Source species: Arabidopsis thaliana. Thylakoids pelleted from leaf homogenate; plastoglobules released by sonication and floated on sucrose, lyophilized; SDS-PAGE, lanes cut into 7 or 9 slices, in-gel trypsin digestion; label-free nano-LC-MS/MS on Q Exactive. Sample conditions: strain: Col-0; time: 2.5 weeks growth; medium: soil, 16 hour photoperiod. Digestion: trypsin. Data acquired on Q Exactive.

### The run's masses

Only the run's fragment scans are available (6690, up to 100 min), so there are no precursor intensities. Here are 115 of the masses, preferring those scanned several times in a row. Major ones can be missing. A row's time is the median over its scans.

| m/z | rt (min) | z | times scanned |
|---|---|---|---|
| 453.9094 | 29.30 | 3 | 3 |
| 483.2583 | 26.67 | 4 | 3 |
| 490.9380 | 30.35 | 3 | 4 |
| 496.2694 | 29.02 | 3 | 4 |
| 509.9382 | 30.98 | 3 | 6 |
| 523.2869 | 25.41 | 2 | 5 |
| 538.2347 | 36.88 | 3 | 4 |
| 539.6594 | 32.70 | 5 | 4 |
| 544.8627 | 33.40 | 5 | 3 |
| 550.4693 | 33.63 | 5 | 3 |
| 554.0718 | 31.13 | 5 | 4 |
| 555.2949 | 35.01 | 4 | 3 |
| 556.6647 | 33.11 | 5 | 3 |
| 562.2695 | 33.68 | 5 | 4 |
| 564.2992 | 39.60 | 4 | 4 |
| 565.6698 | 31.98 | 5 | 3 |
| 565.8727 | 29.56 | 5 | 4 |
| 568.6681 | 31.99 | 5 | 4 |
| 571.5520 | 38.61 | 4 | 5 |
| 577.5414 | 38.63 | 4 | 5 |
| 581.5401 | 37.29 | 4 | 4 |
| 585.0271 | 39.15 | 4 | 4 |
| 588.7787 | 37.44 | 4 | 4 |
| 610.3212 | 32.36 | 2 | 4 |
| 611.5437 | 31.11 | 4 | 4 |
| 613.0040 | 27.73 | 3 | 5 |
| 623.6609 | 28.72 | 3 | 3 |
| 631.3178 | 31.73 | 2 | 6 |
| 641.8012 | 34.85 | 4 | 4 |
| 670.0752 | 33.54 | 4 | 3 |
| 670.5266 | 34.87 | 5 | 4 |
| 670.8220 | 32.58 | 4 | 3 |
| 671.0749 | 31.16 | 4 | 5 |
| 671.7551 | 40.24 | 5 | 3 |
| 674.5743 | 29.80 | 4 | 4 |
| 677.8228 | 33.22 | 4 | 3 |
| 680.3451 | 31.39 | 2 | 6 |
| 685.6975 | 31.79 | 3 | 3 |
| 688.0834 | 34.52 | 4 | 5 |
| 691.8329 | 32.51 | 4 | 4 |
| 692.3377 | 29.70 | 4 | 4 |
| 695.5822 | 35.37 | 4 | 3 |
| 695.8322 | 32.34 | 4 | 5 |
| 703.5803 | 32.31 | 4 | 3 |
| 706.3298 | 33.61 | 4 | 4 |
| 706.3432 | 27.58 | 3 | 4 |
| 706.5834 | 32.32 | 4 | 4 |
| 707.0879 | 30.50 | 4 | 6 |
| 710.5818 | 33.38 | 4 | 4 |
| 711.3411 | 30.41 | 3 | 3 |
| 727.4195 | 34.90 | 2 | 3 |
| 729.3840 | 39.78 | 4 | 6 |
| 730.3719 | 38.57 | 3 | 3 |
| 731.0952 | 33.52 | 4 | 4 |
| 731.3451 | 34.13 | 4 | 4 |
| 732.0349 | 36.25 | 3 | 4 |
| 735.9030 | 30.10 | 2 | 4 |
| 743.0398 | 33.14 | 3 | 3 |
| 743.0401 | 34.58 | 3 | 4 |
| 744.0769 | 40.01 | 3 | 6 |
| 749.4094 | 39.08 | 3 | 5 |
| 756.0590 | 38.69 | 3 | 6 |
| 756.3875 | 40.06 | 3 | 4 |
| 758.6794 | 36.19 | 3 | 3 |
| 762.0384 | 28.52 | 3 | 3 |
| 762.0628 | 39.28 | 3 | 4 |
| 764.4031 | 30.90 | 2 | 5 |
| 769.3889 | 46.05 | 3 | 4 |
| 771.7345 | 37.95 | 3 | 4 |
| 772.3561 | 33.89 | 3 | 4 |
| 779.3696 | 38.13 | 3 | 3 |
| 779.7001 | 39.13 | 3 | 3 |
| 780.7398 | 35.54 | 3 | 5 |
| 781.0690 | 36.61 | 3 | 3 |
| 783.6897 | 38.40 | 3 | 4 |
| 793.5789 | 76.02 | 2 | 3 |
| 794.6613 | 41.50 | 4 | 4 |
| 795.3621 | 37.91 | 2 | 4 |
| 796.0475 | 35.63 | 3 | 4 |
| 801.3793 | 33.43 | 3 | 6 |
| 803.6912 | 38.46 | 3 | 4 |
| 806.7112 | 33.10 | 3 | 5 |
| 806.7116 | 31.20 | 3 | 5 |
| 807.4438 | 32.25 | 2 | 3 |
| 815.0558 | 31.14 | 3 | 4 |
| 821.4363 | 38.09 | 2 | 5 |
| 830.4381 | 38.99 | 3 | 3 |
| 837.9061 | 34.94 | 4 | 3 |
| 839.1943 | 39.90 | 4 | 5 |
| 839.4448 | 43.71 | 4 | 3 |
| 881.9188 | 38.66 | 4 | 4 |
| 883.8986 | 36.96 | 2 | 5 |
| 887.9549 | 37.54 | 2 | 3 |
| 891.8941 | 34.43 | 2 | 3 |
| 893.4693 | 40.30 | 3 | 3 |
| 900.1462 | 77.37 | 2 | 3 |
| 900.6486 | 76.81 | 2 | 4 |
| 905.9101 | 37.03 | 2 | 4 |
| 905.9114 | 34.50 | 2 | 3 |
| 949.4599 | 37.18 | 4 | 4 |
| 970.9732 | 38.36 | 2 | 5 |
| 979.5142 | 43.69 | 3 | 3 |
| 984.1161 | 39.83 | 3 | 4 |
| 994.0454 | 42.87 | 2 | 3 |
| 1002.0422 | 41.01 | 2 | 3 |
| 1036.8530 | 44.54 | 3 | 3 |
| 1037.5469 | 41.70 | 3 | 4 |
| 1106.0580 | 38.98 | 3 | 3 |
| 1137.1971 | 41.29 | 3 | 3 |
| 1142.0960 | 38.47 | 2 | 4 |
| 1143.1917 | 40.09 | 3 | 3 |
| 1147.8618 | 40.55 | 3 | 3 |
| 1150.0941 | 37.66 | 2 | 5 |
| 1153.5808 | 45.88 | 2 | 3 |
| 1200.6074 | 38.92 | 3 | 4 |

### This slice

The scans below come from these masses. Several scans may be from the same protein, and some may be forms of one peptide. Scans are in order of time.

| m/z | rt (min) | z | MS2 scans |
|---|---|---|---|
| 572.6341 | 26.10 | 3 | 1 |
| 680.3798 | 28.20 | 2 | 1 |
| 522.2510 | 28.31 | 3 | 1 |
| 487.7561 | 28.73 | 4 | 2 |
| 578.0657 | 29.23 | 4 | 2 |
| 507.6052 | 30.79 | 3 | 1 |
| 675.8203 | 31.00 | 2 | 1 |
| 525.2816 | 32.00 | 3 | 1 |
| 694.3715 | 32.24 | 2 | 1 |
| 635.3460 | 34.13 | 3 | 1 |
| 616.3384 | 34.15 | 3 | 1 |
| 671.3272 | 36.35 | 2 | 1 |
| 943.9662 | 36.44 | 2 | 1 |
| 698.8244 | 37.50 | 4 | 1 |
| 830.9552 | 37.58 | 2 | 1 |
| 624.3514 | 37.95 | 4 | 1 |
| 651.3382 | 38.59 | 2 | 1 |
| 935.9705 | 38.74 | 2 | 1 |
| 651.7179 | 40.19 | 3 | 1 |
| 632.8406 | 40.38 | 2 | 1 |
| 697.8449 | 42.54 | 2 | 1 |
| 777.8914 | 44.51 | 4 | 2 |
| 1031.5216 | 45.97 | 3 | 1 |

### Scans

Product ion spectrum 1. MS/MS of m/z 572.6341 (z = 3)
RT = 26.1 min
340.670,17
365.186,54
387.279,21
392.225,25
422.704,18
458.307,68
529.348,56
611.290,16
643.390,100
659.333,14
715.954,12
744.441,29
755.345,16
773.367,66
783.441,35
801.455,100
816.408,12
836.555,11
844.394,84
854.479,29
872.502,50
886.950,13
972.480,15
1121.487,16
Best hit: NHIYTSGAAGTNAAVIR
Assignment confidence: 99%
Source protein: hypothetical protein (AN1_LOCUS16367, A0A654FJC0)
Labelled peaks:
340.670,17 "unknown"
365.186,54 "b3"
387.279,21 "unknown"
392.225,25 "y8-H2O²⁺"
422.704,18 "b8²⁺"
458.307,68 "y4"
529.348,56 "y5"
611.290,16 "b5-H2O"
643.390,100 "y6"
659.333,14 "unknown"
715.954,12 "unknown"
744.441,29 "y7"
755.345,16 "b7-H2O"
773.367,66 "b7"
783.441,35 "y8-H2O"
801.455,100 "y8"
816.408,12 "a8"
836.555,11 "unknown"
844.394,84 "b8"
854.479,29 "y9-H2O"
872.502,50 "y9"
886.950,13 "unknown"
972.480,15 "unknown"
1121.487,16 "unknown"

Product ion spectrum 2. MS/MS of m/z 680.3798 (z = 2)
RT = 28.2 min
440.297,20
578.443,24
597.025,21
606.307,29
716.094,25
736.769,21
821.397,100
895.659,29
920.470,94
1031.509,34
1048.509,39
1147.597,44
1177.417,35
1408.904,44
Best hit: VLVQVNTSGEVSK
Assignment confidence: 90%
Source protein: Pyridoxal phosphate homeostasis protein (F10M23.200, Q9SZ26)
Labelled peaks:
440.297,20 "unknown"
578.443,24 "unknown"
597.025,21 "unknown"
606.307,29 "y6"
716.094,25 "unknown"
736.769,21 "unknown"
821.397,100 "y8"
895.659,29 "unknown"
920.470,94 "y9"
1031.509,34 "y10-NH3"
1048.509,39 "y10"
1147.597,44 "y11"
1177.417,35 "unknown"
1408.904,44 "unknown"

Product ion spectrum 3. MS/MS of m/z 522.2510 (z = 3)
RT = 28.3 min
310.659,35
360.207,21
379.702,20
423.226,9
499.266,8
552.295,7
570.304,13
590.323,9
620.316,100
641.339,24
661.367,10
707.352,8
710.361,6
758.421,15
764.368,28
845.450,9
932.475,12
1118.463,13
Best hit: FHLTAAC(+57.02)GSPYGQR
Assignment confidence: 90%
Source protein: At3g05625 (At3g05625, Q8GUK5)
Labelled peaks:
310.659,35 "y5²⁺"
360.207,21 "unknown"
379.702,20 "unknown"
423.226,9 "unknown"
499.266,8 "b4"
552.295,7 "b5-H2O"
570.304,13 "b5"
590.323,9 "unknown"
620.316,100 "y5"
641.339,24 "b6"
661.367,10 "unknown"
707.352,8 "y6"
710.361,6 "unknown"
758.421,15 "unknown"
764.368,28 "y7"
845.450,9 "unknown"
932.475,12 "unknown"
1118.463,13 "unknown"

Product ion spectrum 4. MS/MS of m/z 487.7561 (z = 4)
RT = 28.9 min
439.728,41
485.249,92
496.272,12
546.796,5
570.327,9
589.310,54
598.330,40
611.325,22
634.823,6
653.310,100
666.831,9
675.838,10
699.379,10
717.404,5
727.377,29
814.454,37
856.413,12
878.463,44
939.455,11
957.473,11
Best hit: VRNDLEETLPKPYM(+15.99)AR
Assignment confidence: 90%
Source protein: Probable peroxygenase 3 (PXG3, O22788)
Labelled peaks:
439.728,41 "y7²⁺"
485.249,92 "b4"
496.272,12 "y8²⁺"
546.796,5 "y9²⁺"
570.327,9 "unknown"
589.310,54 "y5-CH4SO"
598.330,40 "b5"
611.325,22 "y10²⁺"
634.823,6 "unknown"
653.310,100 "y5"
666.831,9 "y11-H2O²⁺"
675.838,10 "y11²⁺"
699.379,10 "a6"
717.404,5 "y6-CH4SO"
727.377,29 "b6"
814.454,37 "y7-CH4SO"
856.413,12 "b7"
878.463,44 "y7"
939.455,11 "b8-H2O"
957.473,11 "b8"

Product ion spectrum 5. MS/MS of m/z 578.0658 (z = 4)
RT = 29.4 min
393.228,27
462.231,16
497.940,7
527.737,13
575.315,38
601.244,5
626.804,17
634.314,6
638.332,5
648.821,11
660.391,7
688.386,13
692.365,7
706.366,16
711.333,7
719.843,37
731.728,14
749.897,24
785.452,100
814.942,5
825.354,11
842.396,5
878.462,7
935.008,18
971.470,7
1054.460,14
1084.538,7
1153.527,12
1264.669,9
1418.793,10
Best hit: VQNVIEKPHNDHLPLLEASR
Assignment confidence: 90%
Source protein: hypothetical protein (AN1_LOCUS16367, A0A654FJC0)
Labelled peaks:
393.228,27 "y7²⁺"
462.231,16 "y4"
497.940,7 "unknown"
527.737,13 "unknown"
575.315,38 "y5"
601.244,5 "unknown"
626.804,17 "unknown"
634.314,6 "unknown"
638.332,5 "unknown"
648.821,11 "unknown"
660.391,7 "unknown"
688.386,13 "y6"
692.365,7 "y12-H2O²⁺"
706.366,16 "b12²⁺"
711.333,7 "unknown"
719.843,37 "unknown"
731.728,14 "unknown"
749.897,24 "y13²⁺"
785.452,100 "y7"
814.942,5 "unknown"
825.354,11 "unknown"
842.396,5 "unknown"
878.462,7 "y15²⁺"
935.008,18 "y16²⁺"
971.470,7 "unknown"
1054.460,14 "unknown"
1084.538,7 "unknown"
1153.527,12 "unknown"
1264.669,9 "y11"
1418.793,10 "unknown"

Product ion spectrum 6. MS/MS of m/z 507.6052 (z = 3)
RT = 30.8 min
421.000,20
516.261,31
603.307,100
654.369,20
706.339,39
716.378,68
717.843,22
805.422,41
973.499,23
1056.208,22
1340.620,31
Best hit: VPDHVSAVLSGFHR
Assignment confidence: 90%
Source protein: AIG2-like protein C (AIG2LC, A2RVS4)
Labelled peaks:
421.000,20 "unknown"
516.261,31 "y4"
603.307,100 "y5"
654.369,20 "unknown"
706.339,39 "b7"
716.378,68 "y6"
717.843,22 "unknown"
805.422,41 "b8"
973.499,23 "y9"
1056.208,22 "unknown"
1340.620,31 "unknown"

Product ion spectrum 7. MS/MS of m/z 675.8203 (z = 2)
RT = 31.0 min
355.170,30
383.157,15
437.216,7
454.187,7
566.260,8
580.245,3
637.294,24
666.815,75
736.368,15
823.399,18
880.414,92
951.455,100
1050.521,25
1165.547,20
Best hit: QGDVAGSVAEFDR
Assignment confidence: 99%
Source protein: At3g05625 (At3g05625, Q8GUK5)
Labelled peaks:
355.170,30 "unknown"
383.157,15 "b4-NH3"
437.216,7 "y3"
454.187,7 "b5-NH3"
566.260,8 "y4"
580.245,3 "unknown"
637.294,24 "y5"
666.815,75 "parent-H2O²⁺"
736.368,15 "y6"
823.399,18 "y7"
880.414,92 "y8"
951.455,100 "y9"
1050.521,25 "y10"
1165.547,20 "y11"

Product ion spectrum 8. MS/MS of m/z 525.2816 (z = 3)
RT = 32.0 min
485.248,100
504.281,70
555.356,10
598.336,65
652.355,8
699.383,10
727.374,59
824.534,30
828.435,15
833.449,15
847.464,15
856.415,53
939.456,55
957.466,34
Relative to scan 4, the neutral mass is about 374.17 Da lighter. Shared peaks include that scan's b4, b5, b6, b7 and b8. Moved by the same mass: that scan's y7 to 504.281 (y4 here).
Best hit: VRNDLEETLPKPY
Assignment confidence: 99%
Source protein: Probable peroxygenase 3 (PXG3, O22788)
Labelled peaks:
485.248,100 "b4"
504.281,70 "y4"
555.356,10 "unknown"
598.336,65 "b5"
652.355,8 "unknown"
699.383,10 "a6"
727.374,59 "b6"
824.534,30 "unknown"
828.435,15 "unknown"
833.449,15 "unknown"
847.464,15 "y7"
856.415,53 "b7"
939.456,55 "b8-H2O"
957.466,34 "b8"

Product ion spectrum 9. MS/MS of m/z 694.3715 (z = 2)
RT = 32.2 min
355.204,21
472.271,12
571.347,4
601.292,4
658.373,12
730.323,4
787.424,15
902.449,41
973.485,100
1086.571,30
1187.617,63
Best hit: SITLADESVVEPK
Assignment confidence: 99%
Source protein: Fatty-acid-binding protein 1 (FAP1, Q9M1X2)
Labelled peaks:
355.204,21 "unknown"
472.271,12 "unknown"
571.347,4 "y5"
601.292,4 "unknown"
658.373,12 "y6"
730.323,4 "unknown"
787.424,15 "y7"
902.449,41 "y8"
973.485,100 "y9"
1086.571,30 "y10"
1187.617,63 "y11"

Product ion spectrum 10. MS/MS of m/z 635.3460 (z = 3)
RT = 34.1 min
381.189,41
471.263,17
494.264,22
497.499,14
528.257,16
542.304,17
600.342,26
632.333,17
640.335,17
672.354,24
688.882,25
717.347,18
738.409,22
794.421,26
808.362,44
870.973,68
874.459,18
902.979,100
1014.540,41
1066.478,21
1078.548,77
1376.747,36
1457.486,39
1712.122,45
Best hit: VGSGQVIK(+57.02)GLDEGILSM(+15.99)K
Assignment confidence: 40%
Other candidates: another sequence or form, probability 60%
Source protein: Peptidyl-prolyl cis-trans isomerase FKBP16-3, chloroplastic (FKBP16-3, O22870), if the peptide is right
Labelled peaks:
381.189,41 "unknown"
471.263,17 "unknown"
494.264,22 "y4"
497.499,14 "unknown"
528.257,16 "unknown"
542.304,17 "unknown"
600.342,26 "unknown"
632.333,17 "y11²⁺"
640.335,17 "b13-H2O²⁺"
672.354,24 "unknown"
688.882,25 "y12²⁺"
717.347,18 "unknown"
738.409,22 "y13²⁺"
794.421,26 "unknown"
808.362,44 "unknown"
870.973,68 "y17-CH4SO²⁺"
874.459,18 "y16²⁺"
902.979,100 "y17²⁺"
1014.540,41 "y10-CH4SO"
1066.478,21 "unknown"
1078.548,77 "y10"
1376.747,36 "y12"
1457.486,39 "unknown"
1712.122,45 "unknown"

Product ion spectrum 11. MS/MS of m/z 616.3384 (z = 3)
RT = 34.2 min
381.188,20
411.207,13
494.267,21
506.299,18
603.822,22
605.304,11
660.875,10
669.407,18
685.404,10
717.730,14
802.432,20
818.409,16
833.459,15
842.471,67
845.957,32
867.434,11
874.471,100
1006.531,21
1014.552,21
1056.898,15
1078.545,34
Best hit: VGSGQVIKGLDEGILSM(+15.99)K
Assignment confidence: 90%
Source protein: Peptidyl-prolyl cis-trans isomerase FKBP16-3, chloroplastic (FKBP16-3, O22870)
Labelled peaks:
381.188,20 "y3"
411.207,13 "unknown"
494.267,21 "y4"
506.299,18 "unknown"
603.822,22 "y11²⁺"
605.304,11 "unknown"
660.875,10 "unknown"
669.407,18 "unknown"
685.404,10 "unknown"
717.730,14 "unknown"
802.432,20 "y15²⁺"
818.409,16 "unknown"
833.459,15 "unknown"
842.471,67 "y17-CH4SO²⁺"
845.957,32 "y16²⁺"
867.434,11 "unknown"
874.471,100 "y17²⁺"
1006.531,21 "unknown"
1014.552,21 "y10-CH4SO"
1056.898,15 "unknown"
1078.545,34 "y10"

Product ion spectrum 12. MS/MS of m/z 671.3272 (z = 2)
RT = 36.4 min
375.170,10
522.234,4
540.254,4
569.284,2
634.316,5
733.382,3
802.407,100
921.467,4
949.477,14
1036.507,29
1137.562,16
Best hit: TGFSFPASIGDSR
Assignment confidence: 90%
Source protein: Fatty-acid-binding protein 1 (FAP1, Q9M1X2)
Labelled peaks:
375.170,10 "b4-H2O"
522.234,4 "b5-H2O"
540.254,4 "unknown"
569.284,2 "unknown"
634.316,5 "y6"
733.382,3 "unknown"
802.407,100 "y8"
921.467,4 "unknown"
949.477,14 "y9"
1036.507,29 "y10"
1137.562,16 "unknown"

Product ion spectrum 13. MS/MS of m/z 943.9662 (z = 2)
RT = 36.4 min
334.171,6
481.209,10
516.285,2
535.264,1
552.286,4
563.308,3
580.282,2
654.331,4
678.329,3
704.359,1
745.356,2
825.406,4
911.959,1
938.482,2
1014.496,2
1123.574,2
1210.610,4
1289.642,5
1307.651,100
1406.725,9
Best hit: YVAM(+15.99)VPSGQIFDSSLEK
Assignment confidence: 99%
Source protein: Peptidyl-prolyl cis-trans isomerase FKBP16-3, chloroplastic (FKBP16-3, O22870)
Labelled peaks:
334.171,6 "b3"
481.209,10 "b4"
516.285,2 "b5-CH4SO"
535.264,1 "unknown"
552.286,4 "a5"
563.308,3 "y5"
580.282,2 "b5"
654.331,4 "y12²⁺"
678.329,3 "y6"
704.359,1 "unknown"
745.356,2 "unknown"
825.406,4 "y7"
911.959,1 "unknown"
938.482,2 "y8"
1014.496,2 "unknown"
1123.574,2 "y10"
1210.610,4 "y11"
1289.642,5 "y12-H2O"
1307.651,100 "y12"
1406.725,9 "y13"

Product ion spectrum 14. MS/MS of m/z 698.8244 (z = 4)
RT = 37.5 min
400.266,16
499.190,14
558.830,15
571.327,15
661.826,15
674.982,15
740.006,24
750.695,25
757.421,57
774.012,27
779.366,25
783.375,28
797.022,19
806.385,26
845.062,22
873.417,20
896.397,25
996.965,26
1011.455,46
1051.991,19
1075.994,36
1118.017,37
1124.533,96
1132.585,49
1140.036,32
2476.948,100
Best hit: no reliable match

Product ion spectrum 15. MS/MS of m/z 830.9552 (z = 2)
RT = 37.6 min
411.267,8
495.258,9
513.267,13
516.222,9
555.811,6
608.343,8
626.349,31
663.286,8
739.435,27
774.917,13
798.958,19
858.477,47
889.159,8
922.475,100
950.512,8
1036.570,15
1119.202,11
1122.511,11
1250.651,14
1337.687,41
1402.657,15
Best hit: IPLSSQLPGDM(+15.99)VFIK
Assignment confidence: 90%
Source protein: Photosystem II stability/assembly factor HCF136, chloroplastic (HCF136, O82660)
Labelled peaks:
411.267,8 "b4"
495.258,9 "unknown"
513.267,13 "internal-PLSSQ"
516.222,9 "unknown"
555.811,6 "unknown"
608.343,8 "b6-H2O"
626.349,31 "b6"
663.286,8 "internal-PGDM(+15.99)VF"
739.435,27 "b7"
774.917,13 "unknown"
798.958,19 "parent-CH4SO²⁺"
858.477,47 "y8-CH4SO"
889.159,8 "unknown"
922.475,100 "y8"
950.512,8 "unknown"
1036.570,15 "unknown"
1119.202,11 "unknown"
1122.511,11 "unknown"
1250.651,14 "y11"
1337.687,41 "y12"
1402.657,15 "unknown"

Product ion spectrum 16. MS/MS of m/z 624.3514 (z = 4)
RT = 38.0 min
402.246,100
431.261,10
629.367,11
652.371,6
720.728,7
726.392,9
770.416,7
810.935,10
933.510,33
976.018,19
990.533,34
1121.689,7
Best hit: GLFIIDKEGVIQHSTINNLGIGR
Assignment confidence: 90%
Source protein: 2-Cys peroxiredoxin BAS1, chloroplastic (BAS1, Q96291) (or a close relative)
Labelled peaks:
402.246,100 "y4"
431.261,10 "b4"
629.367,11 "y6"
652.371,6 "unknown"
720.728,7 "unknown"
726.392,9 "y20³⁺"
770.416,7 "unknown"
810.935,10 "b15-H2O²⁺"
933.510,33 "b17²⁺"
976.018,19 "y18²⁺"
990.533,34 "b18²⁺"
1121.689,7 "unknown"

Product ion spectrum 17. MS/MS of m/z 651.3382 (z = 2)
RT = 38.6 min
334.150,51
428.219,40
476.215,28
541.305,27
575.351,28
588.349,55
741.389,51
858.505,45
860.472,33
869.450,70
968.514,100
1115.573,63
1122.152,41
Best hit: WFVQAELVN(-17.03)GR
Assignment confidence: 70%
Other candidates: another sequence or form, probability 30%
Source protein: Chlorophyll a-b binding protein 4, chloroplastic (LHCA4, P27521), if the peptide is right
Labelled peaks:
334.150,51 "b2"
428.219,40 "y4"
476.215,28 "unknown"
541.305,27 "y5"
575.351,28 "unknown"
588.349,55 "unknown"
741.389,51 "y7"
858.505,45 "unknown"
860.472,33 "unknown"
869.450,70 "y8"
968.514,100 "y9"
1115.573,63 "y10"
1122.152,41 "unknown"

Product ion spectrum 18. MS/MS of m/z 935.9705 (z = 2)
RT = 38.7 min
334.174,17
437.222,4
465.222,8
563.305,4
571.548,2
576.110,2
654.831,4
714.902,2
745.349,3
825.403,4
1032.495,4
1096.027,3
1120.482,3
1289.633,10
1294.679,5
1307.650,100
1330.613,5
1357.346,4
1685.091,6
Against scan 13, the neutral mass is about 15.99 Da lighter. Shared peaks include scan 13's b3, y5, y7 and y12. Shifted by that mass: that scan's b4 to 465.222.
Best hit: YVAMVPSGQIFDSSLEK
Assignment confidence: 90%
Source protein: Peptidyl-prolyl cis-trans isomerase FKBP16-3, chloroplastic (FKBP16-3, O22870)
Labelled peaks:
334.174,17 "b3"
437.222,4 "a4"
465.222,8 "b4"
563.305,4 "y5"
571.548,2 "unknown"
576.110,2 "unknown"
654.831,4 "unknown"
714.902,2 "unknown"
745.349,3 "unknown"
825.403,4 "y7"
1032.495,4 "unknown"
1096.027,3 "unknown"
1120.482,3 "unknown"
1289.633,10 "y12-H2O"
1294.679,5 "unknown"
1307.650,100 "y12"
1330.613,5 "unknown"
1357.346,4 "unknown"
1685.091,6 "unknown"

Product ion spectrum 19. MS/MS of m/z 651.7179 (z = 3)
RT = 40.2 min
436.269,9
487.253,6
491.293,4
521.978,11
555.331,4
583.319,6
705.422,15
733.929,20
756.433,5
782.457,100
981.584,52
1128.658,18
Best hit: LYIPGPLAFPKGLVSAPGR
Assignment confidence: 90%
Source protein: Peptidyl-prolyl cis-trans isomerase FKBP16-3, chloroplastic (FKBP16-3, O22870)
Labelled peaks:
436.269,9 "unknown"
487.253,6 "y5"
491.293,4 "y10²⁺"
521.978,11 "unknown"
555.331,4 "unknown"
583.319,6 "internal-PGPLAF"
705.422,15 "y14²⁺"
733.929,20 "b14²⁺"
756.433,5 "y8"
782.457,100 "y16²⁺"
981.584,52 "y10"
1128.658,18 "y11"

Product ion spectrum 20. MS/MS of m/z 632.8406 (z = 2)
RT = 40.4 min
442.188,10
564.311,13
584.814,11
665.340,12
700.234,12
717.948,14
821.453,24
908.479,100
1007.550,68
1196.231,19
Best hit: WAVSGVTEFLR
Assignment confidence: 90%
Source protein: Uncharacterized protein (AXX17_At3g04370, A0A178V5M3)
Labelled peaks:
442.188,10 "unknown"
564.311,13 "y4"
584.814,11 "unknown"
665.340,12 "unknown"
700.234,12 "unknown"
717.948,14 "unknown"
821.453,24 "y7"
908.479,100 "y8"
1007.550,68 "y9"
1196.231,19 "unknown"

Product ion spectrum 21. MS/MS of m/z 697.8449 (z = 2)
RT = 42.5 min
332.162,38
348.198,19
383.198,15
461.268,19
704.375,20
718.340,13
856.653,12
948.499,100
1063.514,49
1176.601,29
Best hit: M(+15.99)AIDPFGWLSNK
Assignment confidence: 90%
Source protein: Probable peroxygenase 3 (PXG3, O22788)
Labelled peaks:
332.162,38 "b3"
348.198,19 "unknown"
383.198,15 "unknown"
461.268,19 "y4"
704.375,20 "y6"
718.340,13 "unknown"
856.653,12 "unknown"
948.499,100 "y8"
1063.514,49 "y9"
1176.601,29 "y10"

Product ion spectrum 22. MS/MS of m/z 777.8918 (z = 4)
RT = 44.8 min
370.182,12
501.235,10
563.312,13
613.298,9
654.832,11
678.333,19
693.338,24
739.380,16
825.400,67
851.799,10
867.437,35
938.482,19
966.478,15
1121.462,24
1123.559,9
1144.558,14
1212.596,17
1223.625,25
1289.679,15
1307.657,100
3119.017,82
Compared with scan 13, the neutral mass is about 1221.62 Da heavier. The peaks in common include scan 13's y5, y6, y7, y8, y10 and y12.
Best hit: GPSPPVGFQVAANYVAM(+15.99)VPSGQIFDSSLEK
Assignment confidence: 90%
Source protein: Peptidyl-prolyl cis-trans isomerase FKBP16-3, chloroplastic (FKBP16-3, O22870)
Labelled peaks:
370.182,12 "unknown"
501.235,10 "unknown"
563.312,13 "y5"
613.298,9 "unknown"
654.832,11 "unknown"
678.333,19 "y6"
693.338,24 "unknown"
739.380,16 "b8"
825.400,67 "y7"
851.799,10 "unknown"
867.437,35 "b9"
938.482,19 "y8"
966.478,15 "unknown"
1121.462,24 "unknown"
1123.559,9 "y10"
1144.558,14 "unknown"
1212.596,17 "unknown"
1223.625,25 "unknown"
1289.679,15 "unknown"
1307.657,100 "y12"
3119.017,82 "unknown"

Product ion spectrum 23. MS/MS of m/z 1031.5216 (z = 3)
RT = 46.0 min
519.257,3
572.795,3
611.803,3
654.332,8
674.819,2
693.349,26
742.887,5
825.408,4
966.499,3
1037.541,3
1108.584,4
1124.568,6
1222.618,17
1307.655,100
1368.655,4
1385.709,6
Relative to scan 13, the neutral mass is about 1205.63 Da heavier. The peaks in common include that scan's y7, y12 and y12²⁺.
Best hit: GPSPPVGFQVAANYVAMVPSGQIFDSSLEK
Assignment confidence: 60%
Other candidates: another sequence or form, probability 40%
Source protein: Peptidyl-prolyl cis-trans isomerase FKBP16-3, chloroplastic (FKBP16-3, O22870), if the peptide is right
Labelled peaks:
519.257,3 "unknown"
572.795,3 "unknown"
611.803,3 "unknown"
654.332,8 "y12²⁺"
674.819,2 "unknown"
693.349,26 "unknown"
742.887,5 "unknown"
825.408,4 "y7"
966.499,3 "b10"
1037.541,3 "b11"
1108.584,4 "b12"
1124.568,6 "unknown"
1222.618,17 "b13"
1307.655,100 "y12"
1368.655,4 "b14-NH3"
1385.709,6 "b14"

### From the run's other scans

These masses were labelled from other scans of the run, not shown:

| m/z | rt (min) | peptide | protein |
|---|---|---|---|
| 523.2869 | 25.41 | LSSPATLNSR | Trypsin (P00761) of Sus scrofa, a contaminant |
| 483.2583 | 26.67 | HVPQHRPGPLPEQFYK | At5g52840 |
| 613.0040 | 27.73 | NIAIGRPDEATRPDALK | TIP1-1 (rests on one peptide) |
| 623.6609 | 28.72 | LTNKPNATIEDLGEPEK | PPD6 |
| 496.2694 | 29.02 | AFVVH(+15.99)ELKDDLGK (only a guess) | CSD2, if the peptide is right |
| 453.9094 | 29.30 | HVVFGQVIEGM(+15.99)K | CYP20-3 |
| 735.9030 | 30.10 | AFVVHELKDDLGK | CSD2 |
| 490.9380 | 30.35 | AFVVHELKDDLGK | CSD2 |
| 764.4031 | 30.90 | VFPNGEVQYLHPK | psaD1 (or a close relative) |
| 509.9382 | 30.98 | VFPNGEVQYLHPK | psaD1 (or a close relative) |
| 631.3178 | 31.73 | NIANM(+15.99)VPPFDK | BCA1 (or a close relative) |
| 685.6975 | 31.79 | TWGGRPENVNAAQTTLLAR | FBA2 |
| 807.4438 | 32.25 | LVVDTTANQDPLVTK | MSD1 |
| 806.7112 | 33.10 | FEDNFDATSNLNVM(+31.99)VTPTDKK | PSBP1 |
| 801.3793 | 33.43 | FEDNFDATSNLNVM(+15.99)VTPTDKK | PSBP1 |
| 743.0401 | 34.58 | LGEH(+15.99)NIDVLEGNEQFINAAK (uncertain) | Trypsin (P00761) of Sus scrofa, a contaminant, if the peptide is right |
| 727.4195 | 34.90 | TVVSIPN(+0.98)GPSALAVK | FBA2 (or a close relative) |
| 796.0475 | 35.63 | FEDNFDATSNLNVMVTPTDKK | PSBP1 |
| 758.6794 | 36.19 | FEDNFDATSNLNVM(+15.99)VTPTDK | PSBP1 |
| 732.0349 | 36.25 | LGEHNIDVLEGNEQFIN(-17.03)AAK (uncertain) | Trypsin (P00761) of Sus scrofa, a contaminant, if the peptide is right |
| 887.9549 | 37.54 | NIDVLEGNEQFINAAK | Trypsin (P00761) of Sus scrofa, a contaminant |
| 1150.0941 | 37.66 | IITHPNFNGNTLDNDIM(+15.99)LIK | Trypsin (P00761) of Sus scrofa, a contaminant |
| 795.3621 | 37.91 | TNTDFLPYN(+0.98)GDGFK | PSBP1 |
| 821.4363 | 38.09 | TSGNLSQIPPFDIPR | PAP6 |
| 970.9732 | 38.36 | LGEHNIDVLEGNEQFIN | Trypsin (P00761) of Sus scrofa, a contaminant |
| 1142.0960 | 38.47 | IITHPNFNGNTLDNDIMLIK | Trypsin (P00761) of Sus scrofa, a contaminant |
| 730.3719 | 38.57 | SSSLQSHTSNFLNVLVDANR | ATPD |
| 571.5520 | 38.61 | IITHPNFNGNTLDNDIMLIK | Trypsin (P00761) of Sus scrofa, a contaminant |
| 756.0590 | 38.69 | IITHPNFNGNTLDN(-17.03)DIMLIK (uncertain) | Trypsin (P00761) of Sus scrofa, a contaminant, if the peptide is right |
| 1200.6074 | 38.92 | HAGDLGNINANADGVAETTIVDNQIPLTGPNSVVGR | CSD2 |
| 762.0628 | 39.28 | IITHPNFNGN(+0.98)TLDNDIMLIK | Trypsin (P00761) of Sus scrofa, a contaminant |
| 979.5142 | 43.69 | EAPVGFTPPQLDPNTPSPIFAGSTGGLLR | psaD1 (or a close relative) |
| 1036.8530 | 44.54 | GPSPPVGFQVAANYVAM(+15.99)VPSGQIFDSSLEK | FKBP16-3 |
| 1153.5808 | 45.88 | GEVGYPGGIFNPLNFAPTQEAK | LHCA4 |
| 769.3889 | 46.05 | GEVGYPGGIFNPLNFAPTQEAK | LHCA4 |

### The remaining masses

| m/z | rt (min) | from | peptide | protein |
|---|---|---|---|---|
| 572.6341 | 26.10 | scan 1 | NHIYTSGAAGTNAAVIR | hypothetical protein (A0A654FJC0) |
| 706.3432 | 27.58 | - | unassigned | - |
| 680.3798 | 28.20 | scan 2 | VLVQVNTSGEVSK | F10M23.200 |
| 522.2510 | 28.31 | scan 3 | FHLTAAC(+57.02)GSPYGQR | At3g05625 (Q8GUK5) |
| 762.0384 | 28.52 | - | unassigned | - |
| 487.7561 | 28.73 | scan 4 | VRNDLEETLPKPYM(+15.99)AR | PXG3 |
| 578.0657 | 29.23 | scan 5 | VQNVIEKPHNDHLPLLEASR | hypothetical protein (A0A654FJC0) |
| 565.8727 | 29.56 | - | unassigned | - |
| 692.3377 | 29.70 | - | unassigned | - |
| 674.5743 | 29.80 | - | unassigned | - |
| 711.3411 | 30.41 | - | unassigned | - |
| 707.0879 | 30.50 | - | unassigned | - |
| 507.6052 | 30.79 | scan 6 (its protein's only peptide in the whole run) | VPDHVSAVLSGFHR | AIG2LC (rests on one peptide) |
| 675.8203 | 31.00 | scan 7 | QGDVAGSVAEFDR | At3g05625 (Q8GUK5) |
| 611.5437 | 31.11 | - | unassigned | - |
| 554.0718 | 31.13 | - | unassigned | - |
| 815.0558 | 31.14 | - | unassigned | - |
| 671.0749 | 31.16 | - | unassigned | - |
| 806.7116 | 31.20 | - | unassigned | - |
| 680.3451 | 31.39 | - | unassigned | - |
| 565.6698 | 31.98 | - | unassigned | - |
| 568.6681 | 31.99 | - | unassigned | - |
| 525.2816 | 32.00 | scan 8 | VRNDLEETLPKPY | PXG3 |
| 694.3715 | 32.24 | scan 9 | SITLADESVVEPK | FAP1 |
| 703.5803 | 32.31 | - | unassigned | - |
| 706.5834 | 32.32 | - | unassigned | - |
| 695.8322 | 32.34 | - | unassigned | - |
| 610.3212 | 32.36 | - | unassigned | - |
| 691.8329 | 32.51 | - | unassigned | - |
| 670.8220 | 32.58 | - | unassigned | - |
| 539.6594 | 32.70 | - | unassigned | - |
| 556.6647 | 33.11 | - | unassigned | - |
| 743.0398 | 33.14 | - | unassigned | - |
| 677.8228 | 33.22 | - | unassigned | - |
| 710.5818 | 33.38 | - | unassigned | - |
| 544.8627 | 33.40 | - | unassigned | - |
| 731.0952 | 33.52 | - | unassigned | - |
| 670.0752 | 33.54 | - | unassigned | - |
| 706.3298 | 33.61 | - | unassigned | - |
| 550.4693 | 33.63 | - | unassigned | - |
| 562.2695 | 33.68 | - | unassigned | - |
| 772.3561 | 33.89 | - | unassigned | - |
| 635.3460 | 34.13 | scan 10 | VGSGQVIK(+57.02)GLDEGILSM(+15.99)K (only a guess) | FKBP16-3, if the peptide is right |
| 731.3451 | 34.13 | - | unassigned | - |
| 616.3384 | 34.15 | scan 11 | VGSGQVIKGLDEGILSM(+15.99)K | FKBP16-3 |
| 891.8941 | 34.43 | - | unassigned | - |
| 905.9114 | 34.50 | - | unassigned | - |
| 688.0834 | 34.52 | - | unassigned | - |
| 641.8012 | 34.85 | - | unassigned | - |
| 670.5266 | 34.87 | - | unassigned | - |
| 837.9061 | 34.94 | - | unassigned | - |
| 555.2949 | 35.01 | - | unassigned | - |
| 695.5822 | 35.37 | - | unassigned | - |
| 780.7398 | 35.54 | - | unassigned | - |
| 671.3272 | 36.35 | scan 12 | TGFSFPASIGDSR | FAP1 |
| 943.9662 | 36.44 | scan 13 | YVAM(+15.99)VPSGQIFDSSLEK | FKBP16-3 |
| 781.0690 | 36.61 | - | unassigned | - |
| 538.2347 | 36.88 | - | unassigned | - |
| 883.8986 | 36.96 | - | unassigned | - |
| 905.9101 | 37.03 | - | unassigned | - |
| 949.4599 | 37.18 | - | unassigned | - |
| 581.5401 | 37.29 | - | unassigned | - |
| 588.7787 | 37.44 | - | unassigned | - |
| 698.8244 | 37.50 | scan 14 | unassigned | - |
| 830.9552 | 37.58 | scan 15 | IPLSSQLPGDM(+15.99)VFIK | HCF136 |
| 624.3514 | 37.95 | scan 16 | GLFIIDKEGVIQHSTINNLGIGR | BAS1 (or a close relative) |
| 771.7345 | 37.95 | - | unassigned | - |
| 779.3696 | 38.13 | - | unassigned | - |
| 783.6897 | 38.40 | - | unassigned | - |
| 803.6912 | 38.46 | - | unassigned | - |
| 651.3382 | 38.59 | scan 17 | WFVQAELVN(-17.03)GR (uncertain) | LHCA4, if the peptide is right |
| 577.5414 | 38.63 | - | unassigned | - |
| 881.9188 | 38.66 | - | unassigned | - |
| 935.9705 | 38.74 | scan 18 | YVAMVPSGQIFDSSLEK | FKBP16-3 |
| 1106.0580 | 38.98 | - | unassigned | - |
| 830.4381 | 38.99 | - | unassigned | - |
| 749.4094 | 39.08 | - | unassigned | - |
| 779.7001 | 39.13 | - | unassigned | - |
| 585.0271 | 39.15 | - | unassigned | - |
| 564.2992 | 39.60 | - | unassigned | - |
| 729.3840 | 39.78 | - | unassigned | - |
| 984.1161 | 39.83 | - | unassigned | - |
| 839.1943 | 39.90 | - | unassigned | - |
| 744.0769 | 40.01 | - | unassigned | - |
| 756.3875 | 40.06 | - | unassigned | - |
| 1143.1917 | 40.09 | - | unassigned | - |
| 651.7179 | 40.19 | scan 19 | LYIPGPLAFPKGLVSAPGR | FKBP16-3 |
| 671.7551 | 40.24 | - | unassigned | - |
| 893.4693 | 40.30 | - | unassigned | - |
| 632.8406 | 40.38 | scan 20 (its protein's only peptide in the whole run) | WAVSGVTEFLR | Uncharacterized protein (A0A178V5M3) (rests on one peptide) |
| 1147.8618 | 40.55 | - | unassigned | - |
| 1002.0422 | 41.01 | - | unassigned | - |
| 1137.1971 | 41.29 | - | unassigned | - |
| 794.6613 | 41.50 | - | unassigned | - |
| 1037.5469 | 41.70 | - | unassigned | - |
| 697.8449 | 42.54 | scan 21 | M(+15.99)AIDPFGWLSNK | PXG3 |
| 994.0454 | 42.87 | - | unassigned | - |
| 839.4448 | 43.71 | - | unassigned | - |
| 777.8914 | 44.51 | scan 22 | GPSPPVGFQVAANYVAM(+15.99)VPSGQIFDSSLEK | FKBP16-3 |
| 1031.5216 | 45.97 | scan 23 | GPSPPVGFQVAANYVAMVPSGQIFDSSLEK (uncertain) | FKBP16-3, if the peptide is right |
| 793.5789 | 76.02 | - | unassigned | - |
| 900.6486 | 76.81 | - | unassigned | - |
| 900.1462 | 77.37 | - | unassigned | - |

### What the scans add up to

- Scans 1 and 5: 2 peptides of hypothetical protein (AN1_LOCUS16367, A0A654FJC0). These scans cover residues 176-192 and 225-244 of its 288 residues.
- Scans 3 and 7: 2 peptides of At3g05625 (At3g05625, Q8GUK5). These scans cover residues 82-94 and 221-234 of its 257 residues.
- Scans 4, 8 and 21: 3 peptides of Probable peroxygenase 3 (PXG3, O22788). These scans cover residues 23-38 and 180-191 of its 236 residues.
- Scans 9 and 12: 2 peptides of Fatty-acid-binding protein 1 (FAP1, Q9M1X2). These scans cover residues 70-95 of its 279 residues.
- Scans 11, 13, 18, 19 and 22: 4 peptides of Peptidyl-prolyl cis-trans isomerase FKBP16-3, chloroplastic (FKBP16-3, O22870). These scans cover residues 118-147, 155-172 and 179-197 of its 223 residues. Scans 10 and 23 may belong here too.